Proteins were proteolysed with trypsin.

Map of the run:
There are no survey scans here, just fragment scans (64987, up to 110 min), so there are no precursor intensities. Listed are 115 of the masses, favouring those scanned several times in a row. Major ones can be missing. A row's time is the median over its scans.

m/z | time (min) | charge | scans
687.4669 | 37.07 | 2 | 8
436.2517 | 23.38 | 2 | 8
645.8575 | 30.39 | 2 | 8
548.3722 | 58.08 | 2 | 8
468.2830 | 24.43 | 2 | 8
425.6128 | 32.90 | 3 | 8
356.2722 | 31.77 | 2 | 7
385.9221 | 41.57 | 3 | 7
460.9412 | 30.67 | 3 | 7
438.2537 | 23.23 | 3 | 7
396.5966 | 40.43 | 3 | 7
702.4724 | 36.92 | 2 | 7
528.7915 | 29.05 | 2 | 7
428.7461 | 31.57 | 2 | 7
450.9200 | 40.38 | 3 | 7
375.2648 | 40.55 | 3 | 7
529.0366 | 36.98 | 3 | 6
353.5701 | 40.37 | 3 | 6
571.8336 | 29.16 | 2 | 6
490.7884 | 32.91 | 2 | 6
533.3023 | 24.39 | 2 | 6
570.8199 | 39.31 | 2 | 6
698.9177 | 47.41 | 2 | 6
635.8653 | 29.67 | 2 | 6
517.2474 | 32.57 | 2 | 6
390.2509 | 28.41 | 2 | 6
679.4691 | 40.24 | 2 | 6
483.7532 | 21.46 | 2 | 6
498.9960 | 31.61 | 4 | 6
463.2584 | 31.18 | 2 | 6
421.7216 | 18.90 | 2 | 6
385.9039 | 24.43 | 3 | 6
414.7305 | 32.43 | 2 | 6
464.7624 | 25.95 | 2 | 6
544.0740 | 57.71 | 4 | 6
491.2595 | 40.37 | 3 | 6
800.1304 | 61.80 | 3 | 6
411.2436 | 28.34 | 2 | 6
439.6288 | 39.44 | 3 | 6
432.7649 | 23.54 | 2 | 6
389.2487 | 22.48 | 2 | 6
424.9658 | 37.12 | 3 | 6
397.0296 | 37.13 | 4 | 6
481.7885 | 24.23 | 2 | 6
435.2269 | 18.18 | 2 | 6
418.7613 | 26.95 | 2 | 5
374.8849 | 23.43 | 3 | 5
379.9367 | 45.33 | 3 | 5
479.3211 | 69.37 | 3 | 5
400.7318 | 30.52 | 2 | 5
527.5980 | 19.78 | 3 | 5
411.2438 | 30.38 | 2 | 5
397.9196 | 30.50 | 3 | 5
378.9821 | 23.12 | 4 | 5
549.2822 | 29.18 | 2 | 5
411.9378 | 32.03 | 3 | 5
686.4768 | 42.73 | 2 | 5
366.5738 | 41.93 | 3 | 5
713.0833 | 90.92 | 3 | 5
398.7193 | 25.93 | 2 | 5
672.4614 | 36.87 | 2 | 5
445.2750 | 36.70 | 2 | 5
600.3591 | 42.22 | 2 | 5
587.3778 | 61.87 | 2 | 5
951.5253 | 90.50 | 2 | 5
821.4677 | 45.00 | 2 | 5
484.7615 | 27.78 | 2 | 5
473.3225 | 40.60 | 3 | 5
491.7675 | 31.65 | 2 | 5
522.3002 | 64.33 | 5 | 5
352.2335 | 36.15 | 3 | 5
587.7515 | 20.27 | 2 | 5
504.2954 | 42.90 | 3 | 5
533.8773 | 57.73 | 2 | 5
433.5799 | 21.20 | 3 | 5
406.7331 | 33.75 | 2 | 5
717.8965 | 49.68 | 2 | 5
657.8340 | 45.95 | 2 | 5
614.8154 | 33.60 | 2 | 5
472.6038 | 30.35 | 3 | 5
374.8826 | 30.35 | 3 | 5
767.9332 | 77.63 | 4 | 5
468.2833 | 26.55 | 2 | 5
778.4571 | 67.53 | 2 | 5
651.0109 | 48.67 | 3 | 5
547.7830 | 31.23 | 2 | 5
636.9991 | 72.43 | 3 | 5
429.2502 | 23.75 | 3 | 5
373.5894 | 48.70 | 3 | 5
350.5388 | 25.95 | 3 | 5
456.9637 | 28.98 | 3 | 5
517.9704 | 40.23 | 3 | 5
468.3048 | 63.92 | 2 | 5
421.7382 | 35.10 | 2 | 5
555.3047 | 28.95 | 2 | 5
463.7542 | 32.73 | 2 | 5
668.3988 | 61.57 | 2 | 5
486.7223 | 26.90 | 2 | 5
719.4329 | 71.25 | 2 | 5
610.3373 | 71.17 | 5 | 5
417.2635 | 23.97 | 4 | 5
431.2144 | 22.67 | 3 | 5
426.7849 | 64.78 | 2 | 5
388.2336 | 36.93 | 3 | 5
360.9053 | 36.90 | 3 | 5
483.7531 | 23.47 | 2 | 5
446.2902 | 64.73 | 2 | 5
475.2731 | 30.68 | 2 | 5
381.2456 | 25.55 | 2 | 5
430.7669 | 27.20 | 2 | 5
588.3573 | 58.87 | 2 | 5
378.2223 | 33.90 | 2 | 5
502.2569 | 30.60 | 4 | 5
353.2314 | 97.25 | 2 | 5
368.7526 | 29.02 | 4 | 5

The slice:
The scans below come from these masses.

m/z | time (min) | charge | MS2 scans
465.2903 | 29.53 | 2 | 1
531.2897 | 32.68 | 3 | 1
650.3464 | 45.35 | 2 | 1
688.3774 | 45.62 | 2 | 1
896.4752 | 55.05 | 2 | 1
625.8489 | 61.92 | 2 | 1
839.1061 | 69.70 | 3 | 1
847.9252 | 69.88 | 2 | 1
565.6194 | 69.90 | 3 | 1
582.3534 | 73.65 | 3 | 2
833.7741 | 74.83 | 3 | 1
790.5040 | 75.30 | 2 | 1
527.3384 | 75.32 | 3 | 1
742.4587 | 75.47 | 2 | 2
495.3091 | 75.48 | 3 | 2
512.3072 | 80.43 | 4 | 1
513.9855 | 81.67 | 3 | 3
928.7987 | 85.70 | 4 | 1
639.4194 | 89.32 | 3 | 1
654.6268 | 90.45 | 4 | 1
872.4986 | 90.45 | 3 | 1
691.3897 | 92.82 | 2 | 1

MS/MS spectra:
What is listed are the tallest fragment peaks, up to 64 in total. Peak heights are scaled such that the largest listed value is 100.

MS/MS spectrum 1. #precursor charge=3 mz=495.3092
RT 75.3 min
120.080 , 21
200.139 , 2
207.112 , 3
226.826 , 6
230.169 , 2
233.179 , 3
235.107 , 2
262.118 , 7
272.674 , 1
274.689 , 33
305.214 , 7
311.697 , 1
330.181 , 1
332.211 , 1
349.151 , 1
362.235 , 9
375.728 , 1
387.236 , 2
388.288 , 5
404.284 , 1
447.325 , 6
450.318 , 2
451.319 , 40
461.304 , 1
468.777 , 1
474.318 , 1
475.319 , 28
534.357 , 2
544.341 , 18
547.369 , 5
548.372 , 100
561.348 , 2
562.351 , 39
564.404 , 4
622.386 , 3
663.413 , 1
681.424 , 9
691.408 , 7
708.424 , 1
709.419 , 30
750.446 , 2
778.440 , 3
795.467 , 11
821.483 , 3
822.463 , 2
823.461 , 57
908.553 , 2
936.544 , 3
Labelled peaks: 120.080 [immonium F], 207.112 [internal-SF-CO], 235.107 [internal-SF], 262.118 [internal-FN], 274.689 [y2^2], 305.214 [intact tag], 349.151 [internal-SFN], 362.235 [b1], 447.325 [a2], 451.319 [y1], 475.319 [b2], 534.357 [a3], 544.341 [b3-H2O], 548.372 [y2], 562.351 [b3], 681.424 [a4], 691.408 [b4-H2O], 709.419 [b4], 795.467 [a5], 823.461 [b5], 908.553 [a6], 936.544 [b6]
Proposed sequence: [+304.2071]-GISFNIPK[+304.2071], 0.50 or [+304.2071]-GISFNLPK[+304.2071], 0.50

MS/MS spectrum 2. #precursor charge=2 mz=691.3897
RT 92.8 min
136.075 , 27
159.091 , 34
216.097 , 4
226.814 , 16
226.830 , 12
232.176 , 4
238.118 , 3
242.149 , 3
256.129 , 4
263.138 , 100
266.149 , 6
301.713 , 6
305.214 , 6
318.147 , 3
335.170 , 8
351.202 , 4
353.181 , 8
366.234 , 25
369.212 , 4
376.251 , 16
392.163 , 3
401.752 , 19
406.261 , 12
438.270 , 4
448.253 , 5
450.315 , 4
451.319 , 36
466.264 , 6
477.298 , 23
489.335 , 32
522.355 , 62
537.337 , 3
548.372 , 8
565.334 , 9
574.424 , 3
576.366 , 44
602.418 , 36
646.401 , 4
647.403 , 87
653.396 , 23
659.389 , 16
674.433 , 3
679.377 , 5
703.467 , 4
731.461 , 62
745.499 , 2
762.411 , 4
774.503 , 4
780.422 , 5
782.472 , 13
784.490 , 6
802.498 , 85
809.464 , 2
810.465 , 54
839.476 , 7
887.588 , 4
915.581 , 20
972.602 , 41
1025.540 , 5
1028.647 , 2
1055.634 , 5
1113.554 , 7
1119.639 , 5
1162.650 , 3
Labelled peaks: 242.149 [internal-ALG], 263.138 [y2], 305.214 [intact tag], 318.147 [internal-LGM[+15.9949]], 376.251 [b1], 392.163 [y3-H2O], 489.335 [b2], 574.424 [a3], 602.418 [b3], 659.389 [precursor-CH4SO^2], 703.467 [a4], 731.461 [b4], 774.503 [a5], 784.490 [b5-H2O], 802.498 [b5], 887.588 [a6], 915.581 [b6], 972.602 [b7], 1055.634 [b8-CH4SO], 1119.639 [b8]
Proposed sequence: [+304.2071]-ALLEALGM[+15.9949]PF, 0.99

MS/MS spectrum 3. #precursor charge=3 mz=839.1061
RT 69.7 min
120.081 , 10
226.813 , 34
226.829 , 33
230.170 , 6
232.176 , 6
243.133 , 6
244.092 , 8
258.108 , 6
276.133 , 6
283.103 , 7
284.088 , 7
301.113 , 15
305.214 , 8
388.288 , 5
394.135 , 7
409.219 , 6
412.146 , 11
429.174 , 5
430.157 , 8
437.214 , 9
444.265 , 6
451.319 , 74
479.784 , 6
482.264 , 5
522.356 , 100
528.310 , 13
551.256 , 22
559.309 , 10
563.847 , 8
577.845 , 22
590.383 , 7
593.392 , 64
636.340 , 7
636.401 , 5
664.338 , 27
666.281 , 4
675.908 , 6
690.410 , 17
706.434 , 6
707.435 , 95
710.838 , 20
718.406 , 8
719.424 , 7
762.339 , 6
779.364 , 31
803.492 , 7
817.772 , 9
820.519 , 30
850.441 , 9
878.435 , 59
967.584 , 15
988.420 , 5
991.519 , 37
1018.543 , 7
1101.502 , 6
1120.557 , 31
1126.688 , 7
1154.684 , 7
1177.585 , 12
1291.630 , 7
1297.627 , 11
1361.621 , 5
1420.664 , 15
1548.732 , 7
Labelled peaks: 305.214 [intact tag], 444.265 [b5^2], 479.784 [b6^2], 528.310 [b7^2], 577.845 [b8^2], 675.908 [b10^2], 817.772 [precursor-CH4SO^3], 988.420 [y8-CH4SO], 1101.502 [y9-CH4SO], 1126.688 [a8], 1154.684 [b8], 1297.627 [y11-CH4SO], 1361.621 [y11]
Proposed sequence: [+304.2071]-RISPEAPVPVLEVEEEDM[+15.9949]R, 0.90

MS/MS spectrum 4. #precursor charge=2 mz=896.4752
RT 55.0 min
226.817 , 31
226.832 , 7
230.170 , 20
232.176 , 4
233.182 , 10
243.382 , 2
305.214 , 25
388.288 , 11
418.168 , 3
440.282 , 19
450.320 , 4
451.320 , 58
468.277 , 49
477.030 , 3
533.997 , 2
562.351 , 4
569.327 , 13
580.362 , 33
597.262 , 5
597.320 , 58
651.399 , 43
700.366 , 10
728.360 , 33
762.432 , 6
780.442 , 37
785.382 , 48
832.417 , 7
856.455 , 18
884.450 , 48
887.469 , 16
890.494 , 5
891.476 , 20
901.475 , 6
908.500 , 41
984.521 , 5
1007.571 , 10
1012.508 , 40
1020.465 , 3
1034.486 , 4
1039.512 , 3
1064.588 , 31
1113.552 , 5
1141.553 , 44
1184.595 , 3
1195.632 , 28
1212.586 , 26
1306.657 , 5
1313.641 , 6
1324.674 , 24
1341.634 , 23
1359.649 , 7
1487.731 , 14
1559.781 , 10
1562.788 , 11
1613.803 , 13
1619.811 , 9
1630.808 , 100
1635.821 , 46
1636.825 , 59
Labelled peaks: 305.214 [intact tag], 440.282 [a1], 451.320 [y1], 468.277 [b1], 562.351 [y2-H2O], 569.327 [a2], 580.362 [y2], 597.320 [b2], 651.399 [y3], 700.366 [a3], 728.360 [b3], 762.432 [y4-H2O], 780.442 [y4], 785.382 [b4], 856.455 [a5], 884.450 [b5], 887.469 [precursor-H2O^2], 890.494 [y5-H2O], 891.476 [y5-NH3], 908.500 [y5], 1007.571 [y6], 1012.508 [b6], 1064.588 [y7], 1113.552 [a7], 1141.553 [b7], 1184.595 [a8], 1195.632 [y8], 1212.586 [b8], 1306.657 [y9-H2O], 1313.641 [a9], 1324.674 [y9], 1341.634 [b9]
Proposed sequence: [+304.2071]-YEMGVQEAEK[+304.2071], 0.99

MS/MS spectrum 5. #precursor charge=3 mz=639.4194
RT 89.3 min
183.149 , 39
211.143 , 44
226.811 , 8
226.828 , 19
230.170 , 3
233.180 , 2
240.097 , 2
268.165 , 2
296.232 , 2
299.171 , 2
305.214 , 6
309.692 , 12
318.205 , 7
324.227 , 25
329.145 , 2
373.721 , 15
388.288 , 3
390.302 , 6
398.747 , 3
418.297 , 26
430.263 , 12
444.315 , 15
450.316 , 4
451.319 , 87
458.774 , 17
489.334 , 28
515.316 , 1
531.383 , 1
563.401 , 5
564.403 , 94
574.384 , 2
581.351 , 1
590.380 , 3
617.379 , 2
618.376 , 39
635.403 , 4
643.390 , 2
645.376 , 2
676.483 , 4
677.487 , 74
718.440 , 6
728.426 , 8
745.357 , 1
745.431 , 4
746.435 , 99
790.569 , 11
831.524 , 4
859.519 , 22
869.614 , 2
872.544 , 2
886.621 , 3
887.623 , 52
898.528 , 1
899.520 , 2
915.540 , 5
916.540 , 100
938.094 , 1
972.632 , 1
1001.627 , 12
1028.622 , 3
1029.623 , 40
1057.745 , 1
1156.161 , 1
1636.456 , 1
Labelled peaks: 183.149 [internal-LP-CO], 211.143 [internal-LP], 268.165 [internal-GLP], 299.171 [internal-QIG], 305.214 [intact tag], 324.227 [internal-LPI], 329.145 [internal-AEQ], 390.302 [a1], 418.297 [b1], 444.315 [y5^2], 451.319 [y1], 489.334 [b2], 564.403 [y2], 590.380 [a3], 618.376 [b3], 677.487 [y3], 718.440 [a4], 728.426 [b4-H2O], 746.435 [b4], 790.569 [y4], 831.524 [a5], 859.519 [b5], 887.623 [y5], 898.528 [b6-H2O], 899.520 [b6-NH3], 916.540 [b6], 1001.627 [a7], 1029.623 [b7]
Proposed sequence: [+304.2071]-IAEQIGLPIIIK[+304.2071], 0.99

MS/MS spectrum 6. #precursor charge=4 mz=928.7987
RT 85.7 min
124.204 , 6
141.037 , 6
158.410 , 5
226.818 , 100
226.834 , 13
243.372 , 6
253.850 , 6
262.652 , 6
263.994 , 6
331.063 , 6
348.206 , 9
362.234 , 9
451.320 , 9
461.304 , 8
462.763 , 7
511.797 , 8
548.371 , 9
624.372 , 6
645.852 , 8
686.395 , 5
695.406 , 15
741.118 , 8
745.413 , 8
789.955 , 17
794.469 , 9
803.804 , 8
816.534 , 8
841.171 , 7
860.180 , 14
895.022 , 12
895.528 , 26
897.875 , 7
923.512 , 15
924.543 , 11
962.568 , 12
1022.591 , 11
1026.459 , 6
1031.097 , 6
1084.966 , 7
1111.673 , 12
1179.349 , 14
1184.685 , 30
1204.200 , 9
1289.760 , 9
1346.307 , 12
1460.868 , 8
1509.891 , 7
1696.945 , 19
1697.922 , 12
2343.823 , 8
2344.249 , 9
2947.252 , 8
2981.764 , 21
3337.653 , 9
Labelled peaks: 362.234 [b1], 461.304 [b2], 624.372 [b3], 695.406 [b4], 741.118 [y19^3], 789.955 [y16^2], 794.469 [b5], 895.022 [y18^2], 895.528 [y18^2+i], 923.512 [b6], 924.543 [precursor-NH3^4], 962.568 [b13^2], 1022.591 [b7], 1204.200 [y21^2], 2981.764 [b24-H2O]
Proposed sequence: [+304.2071]-GVYAVEVLGLGEK[+304.2071]PLPGVANIGTRPTVAGIR, 0.90

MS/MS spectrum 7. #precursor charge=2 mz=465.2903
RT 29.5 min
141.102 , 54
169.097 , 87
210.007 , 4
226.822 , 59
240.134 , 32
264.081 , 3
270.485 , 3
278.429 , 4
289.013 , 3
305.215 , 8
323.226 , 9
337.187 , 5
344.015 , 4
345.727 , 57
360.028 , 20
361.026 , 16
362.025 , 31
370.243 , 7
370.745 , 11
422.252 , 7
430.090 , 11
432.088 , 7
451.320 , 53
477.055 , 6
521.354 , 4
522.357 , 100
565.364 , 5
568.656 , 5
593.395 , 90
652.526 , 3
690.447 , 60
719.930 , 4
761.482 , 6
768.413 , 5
Labelled peaks: 141.102 [a2], 169.097 [b2], 240.134 [b3], 305.215 [intact tag], 337.187 [b4], 345.727 [y4^2], 451.320 [y1], 522.357 [y2], 593.395 [y3], 690.447 [y4], 761.482 [y5]
Proposed sequence: APAPAAK[+304.2071], 0.95

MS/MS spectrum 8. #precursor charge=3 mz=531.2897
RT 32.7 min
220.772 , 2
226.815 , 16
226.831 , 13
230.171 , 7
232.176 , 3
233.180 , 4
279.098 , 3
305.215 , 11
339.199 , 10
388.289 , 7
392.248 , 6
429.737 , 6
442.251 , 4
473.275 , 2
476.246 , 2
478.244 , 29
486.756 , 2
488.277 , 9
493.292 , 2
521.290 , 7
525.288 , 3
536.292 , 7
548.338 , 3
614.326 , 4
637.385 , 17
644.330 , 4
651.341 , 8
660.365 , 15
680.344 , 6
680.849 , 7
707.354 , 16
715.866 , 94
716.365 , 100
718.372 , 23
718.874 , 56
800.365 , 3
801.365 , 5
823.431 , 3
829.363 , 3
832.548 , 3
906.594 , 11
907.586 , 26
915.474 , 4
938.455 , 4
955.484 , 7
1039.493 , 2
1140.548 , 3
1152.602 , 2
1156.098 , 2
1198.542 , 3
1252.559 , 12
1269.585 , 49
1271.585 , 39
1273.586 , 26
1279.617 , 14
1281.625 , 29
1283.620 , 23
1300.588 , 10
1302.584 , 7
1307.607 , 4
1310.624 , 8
Labelled peaks: 305.215 [intact tag], 339.199 [b3^2], 392.248 [b1], 478.244 [b5^2], 493.292 [a2], 521.290 [b2], 525.288 [precursor-H2O^3], 536.292 [y6^2], 637.385 [y3], 660.365 [b3-NH3], 823.431 [b4-NH3], 915.474 [y5], 938.455 [b5-NH3], 955.484 [b5]
Proposed sequence: [+304.2071]-SERYDK[+304.2071]GE, 0.90

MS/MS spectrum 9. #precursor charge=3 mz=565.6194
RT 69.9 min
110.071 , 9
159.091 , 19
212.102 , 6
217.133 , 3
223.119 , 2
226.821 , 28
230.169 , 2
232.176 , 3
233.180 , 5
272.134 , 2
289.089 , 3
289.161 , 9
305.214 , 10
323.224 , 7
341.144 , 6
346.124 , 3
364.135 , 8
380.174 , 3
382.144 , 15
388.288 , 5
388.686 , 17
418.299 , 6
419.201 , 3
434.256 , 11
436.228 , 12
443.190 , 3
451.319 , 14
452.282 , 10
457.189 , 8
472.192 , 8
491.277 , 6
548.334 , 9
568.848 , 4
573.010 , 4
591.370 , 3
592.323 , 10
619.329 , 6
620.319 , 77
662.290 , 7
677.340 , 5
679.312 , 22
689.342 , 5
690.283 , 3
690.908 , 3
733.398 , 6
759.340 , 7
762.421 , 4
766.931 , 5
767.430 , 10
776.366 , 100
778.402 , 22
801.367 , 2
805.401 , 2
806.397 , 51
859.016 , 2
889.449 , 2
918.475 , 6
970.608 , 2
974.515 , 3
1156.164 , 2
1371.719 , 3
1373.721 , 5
Labelled peaks: 159.091 [immonium W], 212.102 [internal-PN], 272.134 [y3-NH3], 289.161 [y3], 305.214 [intact tag], 341.144 [internal-PNE], 380.174 [y7-NH3^2], 388.686 [y7^2], 419.201 [y4-NH3], 434.256 [b1], 436.228 [y4], 491.277 [b2], 592.323 [a3], 620.319 [b3], 662.290 [y6-NH3], 679.312 [y6], 759.340 [y7-NH3], 776.366 [y7], 778.402 [a4], 806.397 [b4], 889.449 [y8]
Proposed sequence: [+304.2071]-EGEWIPNEFGGR, 0.99

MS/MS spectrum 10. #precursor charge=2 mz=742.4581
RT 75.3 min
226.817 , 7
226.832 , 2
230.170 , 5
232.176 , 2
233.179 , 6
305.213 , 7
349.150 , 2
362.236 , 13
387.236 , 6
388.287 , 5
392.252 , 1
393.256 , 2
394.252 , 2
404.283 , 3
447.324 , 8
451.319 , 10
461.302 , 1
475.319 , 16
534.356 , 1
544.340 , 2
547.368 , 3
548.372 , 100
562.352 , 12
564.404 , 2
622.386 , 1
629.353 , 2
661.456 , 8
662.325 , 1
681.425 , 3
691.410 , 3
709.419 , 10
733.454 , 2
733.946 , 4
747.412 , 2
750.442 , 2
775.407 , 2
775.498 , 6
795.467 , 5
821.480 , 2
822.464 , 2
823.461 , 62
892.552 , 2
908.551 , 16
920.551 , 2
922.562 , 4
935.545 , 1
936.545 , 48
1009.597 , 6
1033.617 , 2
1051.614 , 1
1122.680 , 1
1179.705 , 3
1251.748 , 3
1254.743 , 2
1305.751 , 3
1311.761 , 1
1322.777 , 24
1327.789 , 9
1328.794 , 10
Labelled peaks: 305.213 [intact tag], 349.150 [internal-SFN], 362.236 [b1], 447.324 [a2], 451.319 [y1], 475.319 [b2], 534.356 [a3], 544.340 [b3-H2O], 548.372 [y2], 562.352 [b3], 661.456 [y3], 681.425 [a4], 691.410 [b4-H2O], 709.419 [b4], 733.454 [precursor-H2O^2], 733.946 [precursor-NH3^2], 775.498 [y4], 795.467 [a5], 823.461 [b5], 908.551 [a6], 922.562 [y5], 936.545 [b6], 1009.597 [y6], 1122.680 [y7]
Proposed sequence: [+304.2071]-GISFNIPK[+304.2071], 0.50 or [+304.2071]-GISFNLPK[+304.2071], 0.50
Likely interfering peptide: [+304.2071]-VAFQAVIK[+304.2071], 2+, precursor 742.48. Ions: 564.404 [y2], 622.386 [b3], 750.442 [b4], 821.480 [b5], 920.551 [b6]

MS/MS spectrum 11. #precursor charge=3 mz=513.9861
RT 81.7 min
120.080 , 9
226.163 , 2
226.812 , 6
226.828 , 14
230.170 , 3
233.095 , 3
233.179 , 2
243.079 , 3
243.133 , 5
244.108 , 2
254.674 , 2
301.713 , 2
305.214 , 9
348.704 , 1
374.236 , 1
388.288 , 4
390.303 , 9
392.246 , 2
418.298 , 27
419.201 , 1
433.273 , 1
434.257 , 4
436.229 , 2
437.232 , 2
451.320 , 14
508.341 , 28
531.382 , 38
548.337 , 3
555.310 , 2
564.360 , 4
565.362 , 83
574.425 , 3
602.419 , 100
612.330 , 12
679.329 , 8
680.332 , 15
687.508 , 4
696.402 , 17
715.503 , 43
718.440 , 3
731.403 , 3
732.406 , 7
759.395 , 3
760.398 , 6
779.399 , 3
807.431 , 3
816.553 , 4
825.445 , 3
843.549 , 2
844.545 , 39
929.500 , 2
Labelled peaks: 226.163 [y1^2], 243.133 [internal-LE], 254.674 [y2^2], 305.214 [intact tag], 348.704 [y4^2], 390.303 [a1], 418.298 [b1], 451.320 [y1], 508.341 [y2], 531.382 [b2], 548.337 [y3-NH3], 565.362 [y3], 574.425 [a3], 602.419 [b3], 687.508 [a4], 696.402 [y4], 715.503 [b4], 807.431 [y5-H2O], 816.553 [a5], 825.445 [y5], 844.545 [b5]
Proposed sequence: [+304.2071]-ILALEMGGK[+304.2071], 0.99
Likely interfering peptide: [+304.2071]-SYGFVGWNFR, 3+, precursor 512.94. Ions: 436.229 [y3], 555.310 [b2], 612.330 [b3], 679.329 [y5], 759.395 [b4]

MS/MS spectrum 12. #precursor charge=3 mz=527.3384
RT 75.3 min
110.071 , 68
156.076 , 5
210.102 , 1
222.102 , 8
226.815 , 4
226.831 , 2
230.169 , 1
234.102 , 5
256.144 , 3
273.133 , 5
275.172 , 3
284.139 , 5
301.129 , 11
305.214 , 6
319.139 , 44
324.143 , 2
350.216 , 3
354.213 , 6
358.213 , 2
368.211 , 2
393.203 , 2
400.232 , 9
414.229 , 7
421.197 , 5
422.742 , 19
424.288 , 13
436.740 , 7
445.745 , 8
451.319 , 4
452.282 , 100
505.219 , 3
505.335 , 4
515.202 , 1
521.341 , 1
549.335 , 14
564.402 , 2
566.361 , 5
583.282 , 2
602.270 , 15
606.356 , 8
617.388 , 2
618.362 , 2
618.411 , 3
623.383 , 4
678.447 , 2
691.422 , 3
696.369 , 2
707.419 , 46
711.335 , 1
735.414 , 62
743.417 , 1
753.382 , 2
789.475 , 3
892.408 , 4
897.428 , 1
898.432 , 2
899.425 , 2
Labelled peaks: 305.214 [intact tag], 451.319 [y1], 505.335 [b2], 521.341 [precursor-H2O^3], 564.402 [y2], 618.411 [b3], 678.447 [y3], 789.475 [b5]
Proposed sequence: [+304.2071]-TVLNGLNLK[+304.2071], 0.90

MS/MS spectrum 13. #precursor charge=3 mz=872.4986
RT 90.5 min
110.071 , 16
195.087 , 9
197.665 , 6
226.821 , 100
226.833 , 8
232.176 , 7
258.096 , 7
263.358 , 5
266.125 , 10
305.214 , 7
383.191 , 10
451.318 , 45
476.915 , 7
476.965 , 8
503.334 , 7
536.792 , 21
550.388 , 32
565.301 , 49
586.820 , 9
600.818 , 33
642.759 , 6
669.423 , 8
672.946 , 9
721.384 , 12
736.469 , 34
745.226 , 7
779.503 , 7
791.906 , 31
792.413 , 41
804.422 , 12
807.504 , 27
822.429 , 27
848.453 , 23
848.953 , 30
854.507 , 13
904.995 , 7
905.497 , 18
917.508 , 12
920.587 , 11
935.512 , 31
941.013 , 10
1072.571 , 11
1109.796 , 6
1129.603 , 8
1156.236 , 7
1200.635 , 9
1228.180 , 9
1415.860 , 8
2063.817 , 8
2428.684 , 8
Labelled peaks: 110.071 [immonium H], 195.087 [internal-HG], 266.125 [internal-HGA], 305.214 [intact tag], 383.191 [internal-PVGE], 451.318 [y1], 536.792 [b6^2], 550.388 [y2], 565.301 [b7^2], 600.818 [b8^2], 721.384 [b3], 736.469 [y3], 791.906 [b12^2], 792.413 [b12^2+i], 804.422 [b4-H2O], 807.504 [y4], 822.429 [b4], 848.453 [b13^2], 848.953 [b13^2+i], 904.995 [b14^2], 917.508 [b5-H2O], 920.587 [y5], 935.512 [b5], 1072.571 [b6], 1129.603 [b7], 1200.635 [b8], 1415.860 [y10]
Proposed sequence: [+304.2071]-TWETIHGAPVGELLAWVK[+304.2071], 0.99

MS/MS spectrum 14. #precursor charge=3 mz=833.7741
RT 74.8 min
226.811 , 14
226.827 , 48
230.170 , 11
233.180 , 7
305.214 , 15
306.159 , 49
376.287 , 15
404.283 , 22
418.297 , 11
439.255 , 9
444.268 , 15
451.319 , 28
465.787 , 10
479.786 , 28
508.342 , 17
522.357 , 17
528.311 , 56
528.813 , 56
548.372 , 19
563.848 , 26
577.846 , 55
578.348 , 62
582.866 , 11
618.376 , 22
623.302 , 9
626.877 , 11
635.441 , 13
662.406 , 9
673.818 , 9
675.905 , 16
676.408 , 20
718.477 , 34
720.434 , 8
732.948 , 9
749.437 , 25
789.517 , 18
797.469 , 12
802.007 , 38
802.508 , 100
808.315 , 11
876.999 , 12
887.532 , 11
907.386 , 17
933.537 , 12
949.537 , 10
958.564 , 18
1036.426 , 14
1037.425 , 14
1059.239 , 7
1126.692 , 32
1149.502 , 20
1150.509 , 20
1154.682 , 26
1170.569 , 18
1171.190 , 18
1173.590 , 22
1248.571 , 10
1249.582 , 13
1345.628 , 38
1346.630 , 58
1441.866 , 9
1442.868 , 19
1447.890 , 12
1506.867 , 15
Compared with scan 3, this peptide measures about 16.00 Da lighter. The peaks in common include that scan's b5^2, b6^2, b7^2, b8, b8^2 and b10^2. Moved by the same mass: scan 3's y11 to 1345.628.
Labelled peaks: 305.214 [intact tag], 306.159 [y2], 439.255 [internal-PVLE], 444.268 [b5^2], 479.786 [b6^2], 528.311 [b7^2], 528.813 [b7^2+i], 577.846 [b8^2], 578.348 [b8^2+i], 675.905 [b10^2], 676.408 [b10^2+i], 808.315 [y6], 887.532 [b5], 907.386 [y7], 958.564 [b6], 1036.426 [y8], 1037.425 [y8+i], 1126.692 [a8], 1149.502 [y9], 1150.509 [y9+i], 1154.682 [b8], 1248.571 [y10], 1249.582 [y10+i], 1345.628 [y11], 1346.630 [y11+i]
Proposed sequence: [+304.2071]-RISPEAPVPVLEVEEEDMR, 0.99

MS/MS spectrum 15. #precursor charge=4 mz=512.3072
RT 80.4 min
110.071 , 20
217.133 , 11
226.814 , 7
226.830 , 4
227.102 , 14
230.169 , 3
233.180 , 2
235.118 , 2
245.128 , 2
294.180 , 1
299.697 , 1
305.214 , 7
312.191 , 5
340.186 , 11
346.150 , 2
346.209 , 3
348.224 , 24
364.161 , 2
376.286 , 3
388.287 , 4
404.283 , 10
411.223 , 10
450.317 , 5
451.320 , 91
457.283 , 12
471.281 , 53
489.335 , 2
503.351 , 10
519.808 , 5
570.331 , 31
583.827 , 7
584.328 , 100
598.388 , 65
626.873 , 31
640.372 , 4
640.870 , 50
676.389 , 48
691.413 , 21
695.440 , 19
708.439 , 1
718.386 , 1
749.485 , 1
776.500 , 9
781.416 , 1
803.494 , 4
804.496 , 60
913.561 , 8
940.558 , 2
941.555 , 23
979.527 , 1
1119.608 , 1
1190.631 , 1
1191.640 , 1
Labelled peaks: 110.071 [immonium H], 217.133 [internal-PF-CO], 227.102 [internal-PE], 235.118 [internal-HP], 245.128 [internal-PF], 299.697 [y2^2], 305.214 [intact tag], 340.186 [internal-PEI], 346.150 [internal-HPE-H2O], 348.224 [y3^2], 364.161 [internal-HPE], 376.286 [a1], 404.283 [b1], 411.223 [internal-PEIA], 451.320 [y1], 471.281 [b6^2], 503.351 [b2], 519.808 [b7^2], 584.328 [b8^2], 598.388 [y2], 640.870 [b9^2], 676.389 [b10^2], 691.413 [b4], 695.440 [y3], 776.500 [a5], 804.496 [b5], 913.561 [a6], 941.555 [b6]
Proposed sequence: [+304.2071]-VVMGLHPEIAPFK[+304.2071], 0.99

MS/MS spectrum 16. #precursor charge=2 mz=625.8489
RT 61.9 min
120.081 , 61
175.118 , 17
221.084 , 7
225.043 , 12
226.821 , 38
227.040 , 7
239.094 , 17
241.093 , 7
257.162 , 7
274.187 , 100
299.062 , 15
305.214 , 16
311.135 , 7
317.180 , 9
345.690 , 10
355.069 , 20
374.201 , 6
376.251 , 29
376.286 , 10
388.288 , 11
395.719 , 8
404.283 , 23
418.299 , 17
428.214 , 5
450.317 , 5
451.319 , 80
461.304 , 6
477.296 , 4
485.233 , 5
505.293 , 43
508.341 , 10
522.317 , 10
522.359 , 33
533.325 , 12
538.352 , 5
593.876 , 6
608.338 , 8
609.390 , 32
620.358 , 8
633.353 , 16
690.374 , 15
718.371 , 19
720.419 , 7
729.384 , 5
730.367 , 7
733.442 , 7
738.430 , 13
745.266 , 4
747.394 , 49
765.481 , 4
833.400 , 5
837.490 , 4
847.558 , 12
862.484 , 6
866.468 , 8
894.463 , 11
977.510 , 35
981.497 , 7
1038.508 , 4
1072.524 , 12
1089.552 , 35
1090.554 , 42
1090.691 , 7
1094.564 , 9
Labelled peaks: 175.118 [y1], 257.162 [y2-NH3], 274.187 [y2], 305.214 [intact tag], 418.299 [b1], 533.325 [b2], 620.358 [b3], 718.371 [y6], 733.442 [b4], 833.400 [y7], 862.484 [b5], 977.510 [b6]
Proposed sequence: [+304.2071]-LN[+0.9840]SLEDVR, 0.99

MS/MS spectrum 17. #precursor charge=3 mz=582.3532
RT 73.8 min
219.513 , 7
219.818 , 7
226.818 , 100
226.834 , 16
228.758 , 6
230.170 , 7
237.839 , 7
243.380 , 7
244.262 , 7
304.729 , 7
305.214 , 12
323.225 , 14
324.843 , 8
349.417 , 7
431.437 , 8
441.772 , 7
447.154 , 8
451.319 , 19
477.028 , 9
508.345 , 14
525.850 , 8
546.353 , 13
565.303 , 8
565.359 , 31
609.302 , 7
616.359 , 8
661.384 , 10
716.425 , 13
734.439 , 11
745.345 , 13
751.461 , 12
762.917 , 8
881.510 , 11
Labelled peaks: 305.214 [intact tag], 451.319 [y1], 508.345 [y2], 546.353 [b2], 565.359 [y3], 716.425 [b4-H2O], 734.439 [b4], 751.461 [y5], 881.510 [b5]
Proposed sequence: [+304.2071]-IQTSFISVGGK[+304.2071], 0.99

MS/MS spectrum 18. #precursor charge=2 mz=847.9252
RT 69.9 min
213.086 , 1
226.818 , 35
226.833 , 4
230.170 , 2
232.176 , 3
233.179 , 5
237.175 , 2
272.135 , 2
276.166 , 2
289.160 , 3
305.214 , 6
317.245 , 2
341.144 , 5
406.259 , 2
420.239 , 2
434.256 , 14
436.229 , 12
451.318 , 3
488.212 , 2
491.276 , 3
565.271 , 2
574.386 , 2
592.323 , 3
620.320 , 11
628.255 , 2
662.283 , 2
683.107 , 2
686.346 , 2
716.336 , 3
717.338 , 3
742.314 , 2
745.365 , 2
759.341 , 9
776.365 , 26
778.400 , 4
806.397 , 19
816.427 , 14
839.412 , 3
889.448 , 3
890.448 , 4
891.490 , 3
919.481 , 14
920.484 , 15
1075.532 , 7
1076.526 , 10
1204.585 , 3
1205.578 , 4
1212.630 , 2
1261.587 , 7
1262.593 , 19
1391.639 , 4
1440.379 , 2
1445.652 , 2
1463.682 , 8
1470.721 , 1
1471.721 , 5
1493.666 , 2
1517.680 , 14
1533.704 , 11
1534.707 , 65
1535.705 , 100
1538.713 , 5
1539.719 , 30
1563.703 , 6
Same neutral mass as scan 9, at another charge and at about the same time. Shared peaks include that scan's b1, b2, b3, b4, y3, y4, y7 and y8.
Labelled peaks: 272.135 [y3-NH3], 289.160 [y3], 305.214 [intact tag], 341.144 [internal-PNE], 406.259 [a1], 434.256 [b1], 436.229 [y4], 488.212 [internal-PNEF], 491.276 [b2], 565.271 [y5], 592.323 [a3], 620.320 [b3], 662.283 [y6-NH3], 759.341 [y7-NH3], 776.365 [y7], 778.400 [a4], 806.397 [b4], 839.412 [precursor-NH3^2], 889.448 [y8], 891.490 [a5], 919.481 [b5], 920.484 [b5+i], 1075.532 [y9], 1261.587 [y11]
Proposed sequence: [+304.2071]-EGEWIPNEFGGR, 0.99

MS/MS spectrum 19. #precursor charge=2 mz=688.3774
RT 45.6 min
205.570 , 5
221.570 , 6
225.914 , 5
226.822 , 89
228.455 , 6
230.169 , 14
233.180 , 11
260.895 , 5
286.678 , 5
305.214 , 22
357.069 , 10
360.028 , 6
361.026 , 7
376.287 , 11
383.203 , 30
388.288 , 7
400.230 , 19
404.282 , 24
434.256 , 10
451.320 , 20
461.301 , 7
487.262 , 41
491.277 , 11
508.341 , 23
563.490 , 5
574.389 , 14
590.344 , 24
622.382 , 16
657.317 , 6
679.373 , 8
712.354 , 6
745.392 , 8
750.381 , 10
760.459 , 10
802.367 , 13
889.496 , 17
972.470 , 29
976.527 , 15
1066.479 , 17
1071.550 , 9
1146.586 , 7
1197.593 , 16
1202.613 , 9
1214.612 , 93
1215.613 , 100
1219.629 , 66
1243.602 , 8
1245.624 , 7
Labelled peaks: 305.214 [intact tag], 376.287 [a1], 383.203 [y4-NH3], 400.230 [y4], 404.282 [b1], 461.301 [b2], 487.262 [y5], 574.389 [b3], 679.373 [precursor-H2O^2], 760.459 [b5], 802.367 [y8], 889.496 [b6], 972.470 [y10], 976.527 [b7]
Proposed sequence: [+304.2071]-VGIDAESPGAR, 0.99

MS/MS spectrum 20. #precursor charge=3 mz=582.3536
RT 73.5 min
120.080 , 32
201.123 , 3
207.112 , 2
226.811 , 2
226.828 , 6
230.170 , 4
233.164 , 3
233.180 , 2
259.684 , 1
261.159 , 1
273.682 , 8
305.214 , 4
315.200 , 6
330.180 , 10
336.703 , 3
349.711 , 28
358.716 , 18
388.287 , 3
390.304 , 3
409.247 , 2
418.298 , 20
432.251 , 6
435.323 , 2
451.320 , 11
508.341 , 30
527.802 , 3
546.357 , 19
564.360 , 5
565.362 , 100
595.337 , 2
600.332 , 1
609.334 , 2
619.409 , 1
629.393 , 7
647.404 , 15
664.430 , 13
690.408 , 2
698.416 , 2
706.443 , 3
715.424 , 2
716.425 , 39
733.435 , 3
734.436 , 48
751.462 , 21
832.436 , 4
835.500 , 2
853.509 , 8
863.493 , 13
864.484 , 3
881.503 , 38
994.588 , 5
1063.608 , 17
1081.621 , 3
Same precursor as scan 17 and at about the same time. The peaks in common include that scan's b2, b4, b5, y1, y2, y3 and y5.
Labelled peaks: 120.080 [immonium F], 201.123 [internal-IS], 233.164 [internal-FI-CO], 261.159 [internal-FI], 305.214 [intact tag], 390.304 [a1], 418.298 [b1], 451.320 [y1], 508.341 [y2], 546.357 [b2], 565.362 [y3], 619.409 [a3], 629.393 [b3-H2O], 647.404 [b3], 664.430 [y4], 706.443 [a4], 716.425 [b4-H2O], 734.436 [b4], 751.462 [y5], 853.509 [a5], 863.493 [b5-H2O], 864.484 [b5-NH3], 881.503 [b5], 994.588 [b6], 1063.608 [b7-H2O], 1081.621 [b7]
Proposed sequence: [+304.2071]-IQTSFISVGGK[+304.2071], 0.99

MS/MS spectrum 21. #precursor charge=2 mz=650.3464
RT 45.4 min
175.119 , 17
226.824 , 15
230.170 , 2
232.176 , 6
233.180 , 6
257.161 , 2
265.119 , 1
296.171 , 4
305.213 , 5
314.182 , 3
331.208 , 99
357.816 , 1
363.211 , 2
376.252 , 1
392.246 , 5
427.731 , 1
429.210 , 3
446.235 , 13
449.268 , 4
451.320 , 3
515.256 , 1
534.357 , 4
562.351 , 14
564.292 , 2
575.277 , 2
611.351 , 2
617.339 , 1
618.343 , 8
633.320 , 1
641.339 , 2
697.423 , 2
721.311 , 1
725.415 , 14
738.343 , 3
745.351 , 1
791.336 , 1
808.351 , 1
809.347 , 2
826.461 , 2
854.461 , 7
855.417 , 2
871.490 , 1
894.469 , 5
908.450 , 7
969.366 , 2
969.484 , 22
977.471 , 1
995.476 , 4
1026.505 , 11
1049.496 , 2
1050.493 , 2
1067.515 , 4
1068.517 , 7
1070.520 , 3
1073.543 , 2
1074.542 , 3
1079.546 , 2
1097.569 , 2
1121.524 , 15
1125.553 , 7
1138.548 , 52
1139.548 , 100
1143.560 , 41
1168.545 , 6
Labelled peaks: 175.119 [y1], 257.161 [y2-NH3], 305.213 [intact tag], 314.182 [y3-NH3], 331.208 [y3], 392.246 [b1], 429.210 [y4-NH3], 446.235 [y4], 449.268 [b2], 534.357 [a3], 562.351 [b3], 575.277 [y5], 641.339 [precursor-H2O^2], 697.423 [a4], 721.311 [y6-NH3], 725.415 [b4], 738.343 [y6], 826.461 [a5], 854.461 [b5], 908.450 [y8], 969.484 [b6], 1026.505 [b7]
Proposed sequence: [+304.2071]-SGLYEDGVR, 0.99

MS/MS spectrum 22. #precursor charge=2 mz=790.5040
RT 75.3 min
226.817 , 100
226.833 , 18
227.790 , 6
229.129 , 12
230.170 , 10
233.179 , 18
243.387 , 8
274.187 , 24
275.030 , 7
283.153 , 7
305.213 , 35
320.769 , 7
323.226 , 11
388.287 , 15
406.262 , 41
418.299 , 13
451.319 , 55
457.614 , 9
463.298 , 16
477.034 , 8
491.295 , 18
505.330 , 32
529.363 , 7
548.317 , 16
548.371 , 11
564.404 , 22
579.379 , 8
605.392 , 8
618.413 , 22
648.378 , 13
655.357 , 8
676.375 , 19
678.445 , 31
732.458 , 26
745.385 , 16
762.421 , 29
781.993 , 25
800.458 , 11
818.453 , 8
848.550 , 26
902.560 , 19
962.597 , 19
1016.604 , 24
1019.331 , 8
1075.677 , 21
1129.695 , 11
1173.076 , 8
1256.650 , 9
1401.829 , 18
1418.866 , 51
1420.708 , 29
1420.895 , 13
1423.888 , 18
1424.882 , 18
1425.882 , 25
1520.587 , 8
Same neutral mass as scan 12, in a different charge state and at about the same time. Shared peaks include scan 12's b2, b3, y1, y2 and y3.
Labelled peaks: 305.213 [intact tag], 406.262 [b1], 451.319 [y1], 505.330 [b2], 564.404 [y2], 618.413 [b3], 678.445 [y3], 732.458 [b4], 781.993 [precursor-NH3^2], 848.550 [y5], 902.560 [b6], 962.597 [y6], 1016.604 [b7], 1075.677 [y7], 1129.695 [b8]
Proposed sequence: [+304.2071]-TVLNGLNLK[+304.2071], 0.99

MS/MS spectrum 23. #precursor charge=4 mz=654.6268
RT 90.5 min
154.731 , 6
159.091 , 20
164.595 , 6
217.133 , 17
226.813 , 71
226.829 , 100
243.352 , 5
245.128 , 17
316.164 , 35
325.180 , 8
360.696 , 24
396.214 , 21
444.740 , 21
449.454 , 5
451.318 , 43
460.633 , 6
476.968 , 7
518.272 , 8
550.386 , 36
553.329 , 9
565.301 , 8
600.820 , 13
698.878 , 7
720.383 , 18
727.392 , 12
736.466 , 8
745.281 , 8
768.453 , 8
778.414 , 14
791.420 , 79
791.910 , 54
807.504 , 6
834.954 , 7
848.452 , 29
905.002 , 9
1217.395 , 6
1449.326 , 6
Same neutral mass as scan 13, in a different charge state and at about the same time. The peaks in common include that scan's b8^2, b12^2, b13^2, b14^2, y1, y2, y3 and y4.
Labelled peaks: 159.091 [immonium W], 451.318 [y1], 550.386 [y2], 565.301 [b7^2], 600.820 [b8^2], 698.878 [b10^2], 727.392 [b11^2], 736.466 [y3], 791.910 [b12^2], 807.504 [y4], 848.452 [b13^2], 905.002 [b14^2]
Proposed sequence: [+304.2071]-TWETIHGAPVGELLAWVK[+304.2071], 0.99

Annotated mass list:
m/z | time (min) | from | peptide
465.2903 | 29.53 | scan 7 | APAPAAK[+304.2071]
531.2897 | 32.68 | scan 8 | [+304.2071]-SERYDK[+304.2071]GE
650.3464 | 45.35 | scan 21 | [+304.2071]-SGLYEDGVR
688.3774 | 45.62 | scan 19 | [+304.2071]-VGIDAESPGAR
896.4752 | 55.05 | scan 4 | [+304.2071]-YEMGVQEAEK[+304.2071]
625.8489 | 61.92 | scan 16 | [+304.2071]-LN[+0.9840]SLEDVR
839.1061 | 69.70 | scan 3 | [+304.2071]-RISPEAPVPVLEVEEEDM[+15.9949]R
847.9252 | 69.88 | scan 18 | [+304.2071]-EGEWIPNEFGGR
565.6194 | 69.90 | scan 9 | [+304.2071]-EGEWIPNEFGGR
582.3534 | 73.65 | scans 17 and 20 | [+304.2071]-IQTSFISVGGK[+304.2071]
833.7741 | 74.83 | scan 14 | [+304.2071]-RISPEAPVPVLEVEEEDMR
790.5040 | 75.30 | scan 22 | [+304.2071]-TVLNGLNLK[+304.2071]
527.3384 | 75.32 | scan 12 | [+304.2071]-TVLNGLNLK[+304.2071]
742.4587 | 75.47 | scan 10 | [+304.2071]-GISFNIPK[+304.2071] (I or L uncertain)
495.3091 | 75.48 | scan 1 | [+304.2071]-GISFNIPK[+304.2071] (I or L uncertain)
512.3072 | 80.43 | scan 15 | [+304.2071]-VVMGLHPEIAPFK[+304.2071]
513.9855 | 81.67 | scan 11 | [+304.2071]-ILALEMGGK[+304.2071]
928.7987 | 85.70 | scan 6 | [+304.2071]-GVYAVEVLGLGEK[+304.2071]PLPGVANIGTRPTVAGIR
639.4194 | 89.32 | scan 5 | [+304.2071]-IAEQIGLPIIIK[+304.2071]
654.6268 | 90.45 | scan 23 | [+304.2071]-TWETIHGAPVGELLAWVK[+304.2071]
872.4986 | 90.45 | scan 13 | [+304.2071]-TWETIHGAPVGELLAWVK[+304.2071]
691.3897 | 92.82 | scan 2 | [+304.2071]-ALLEALGM[+15.9949]PF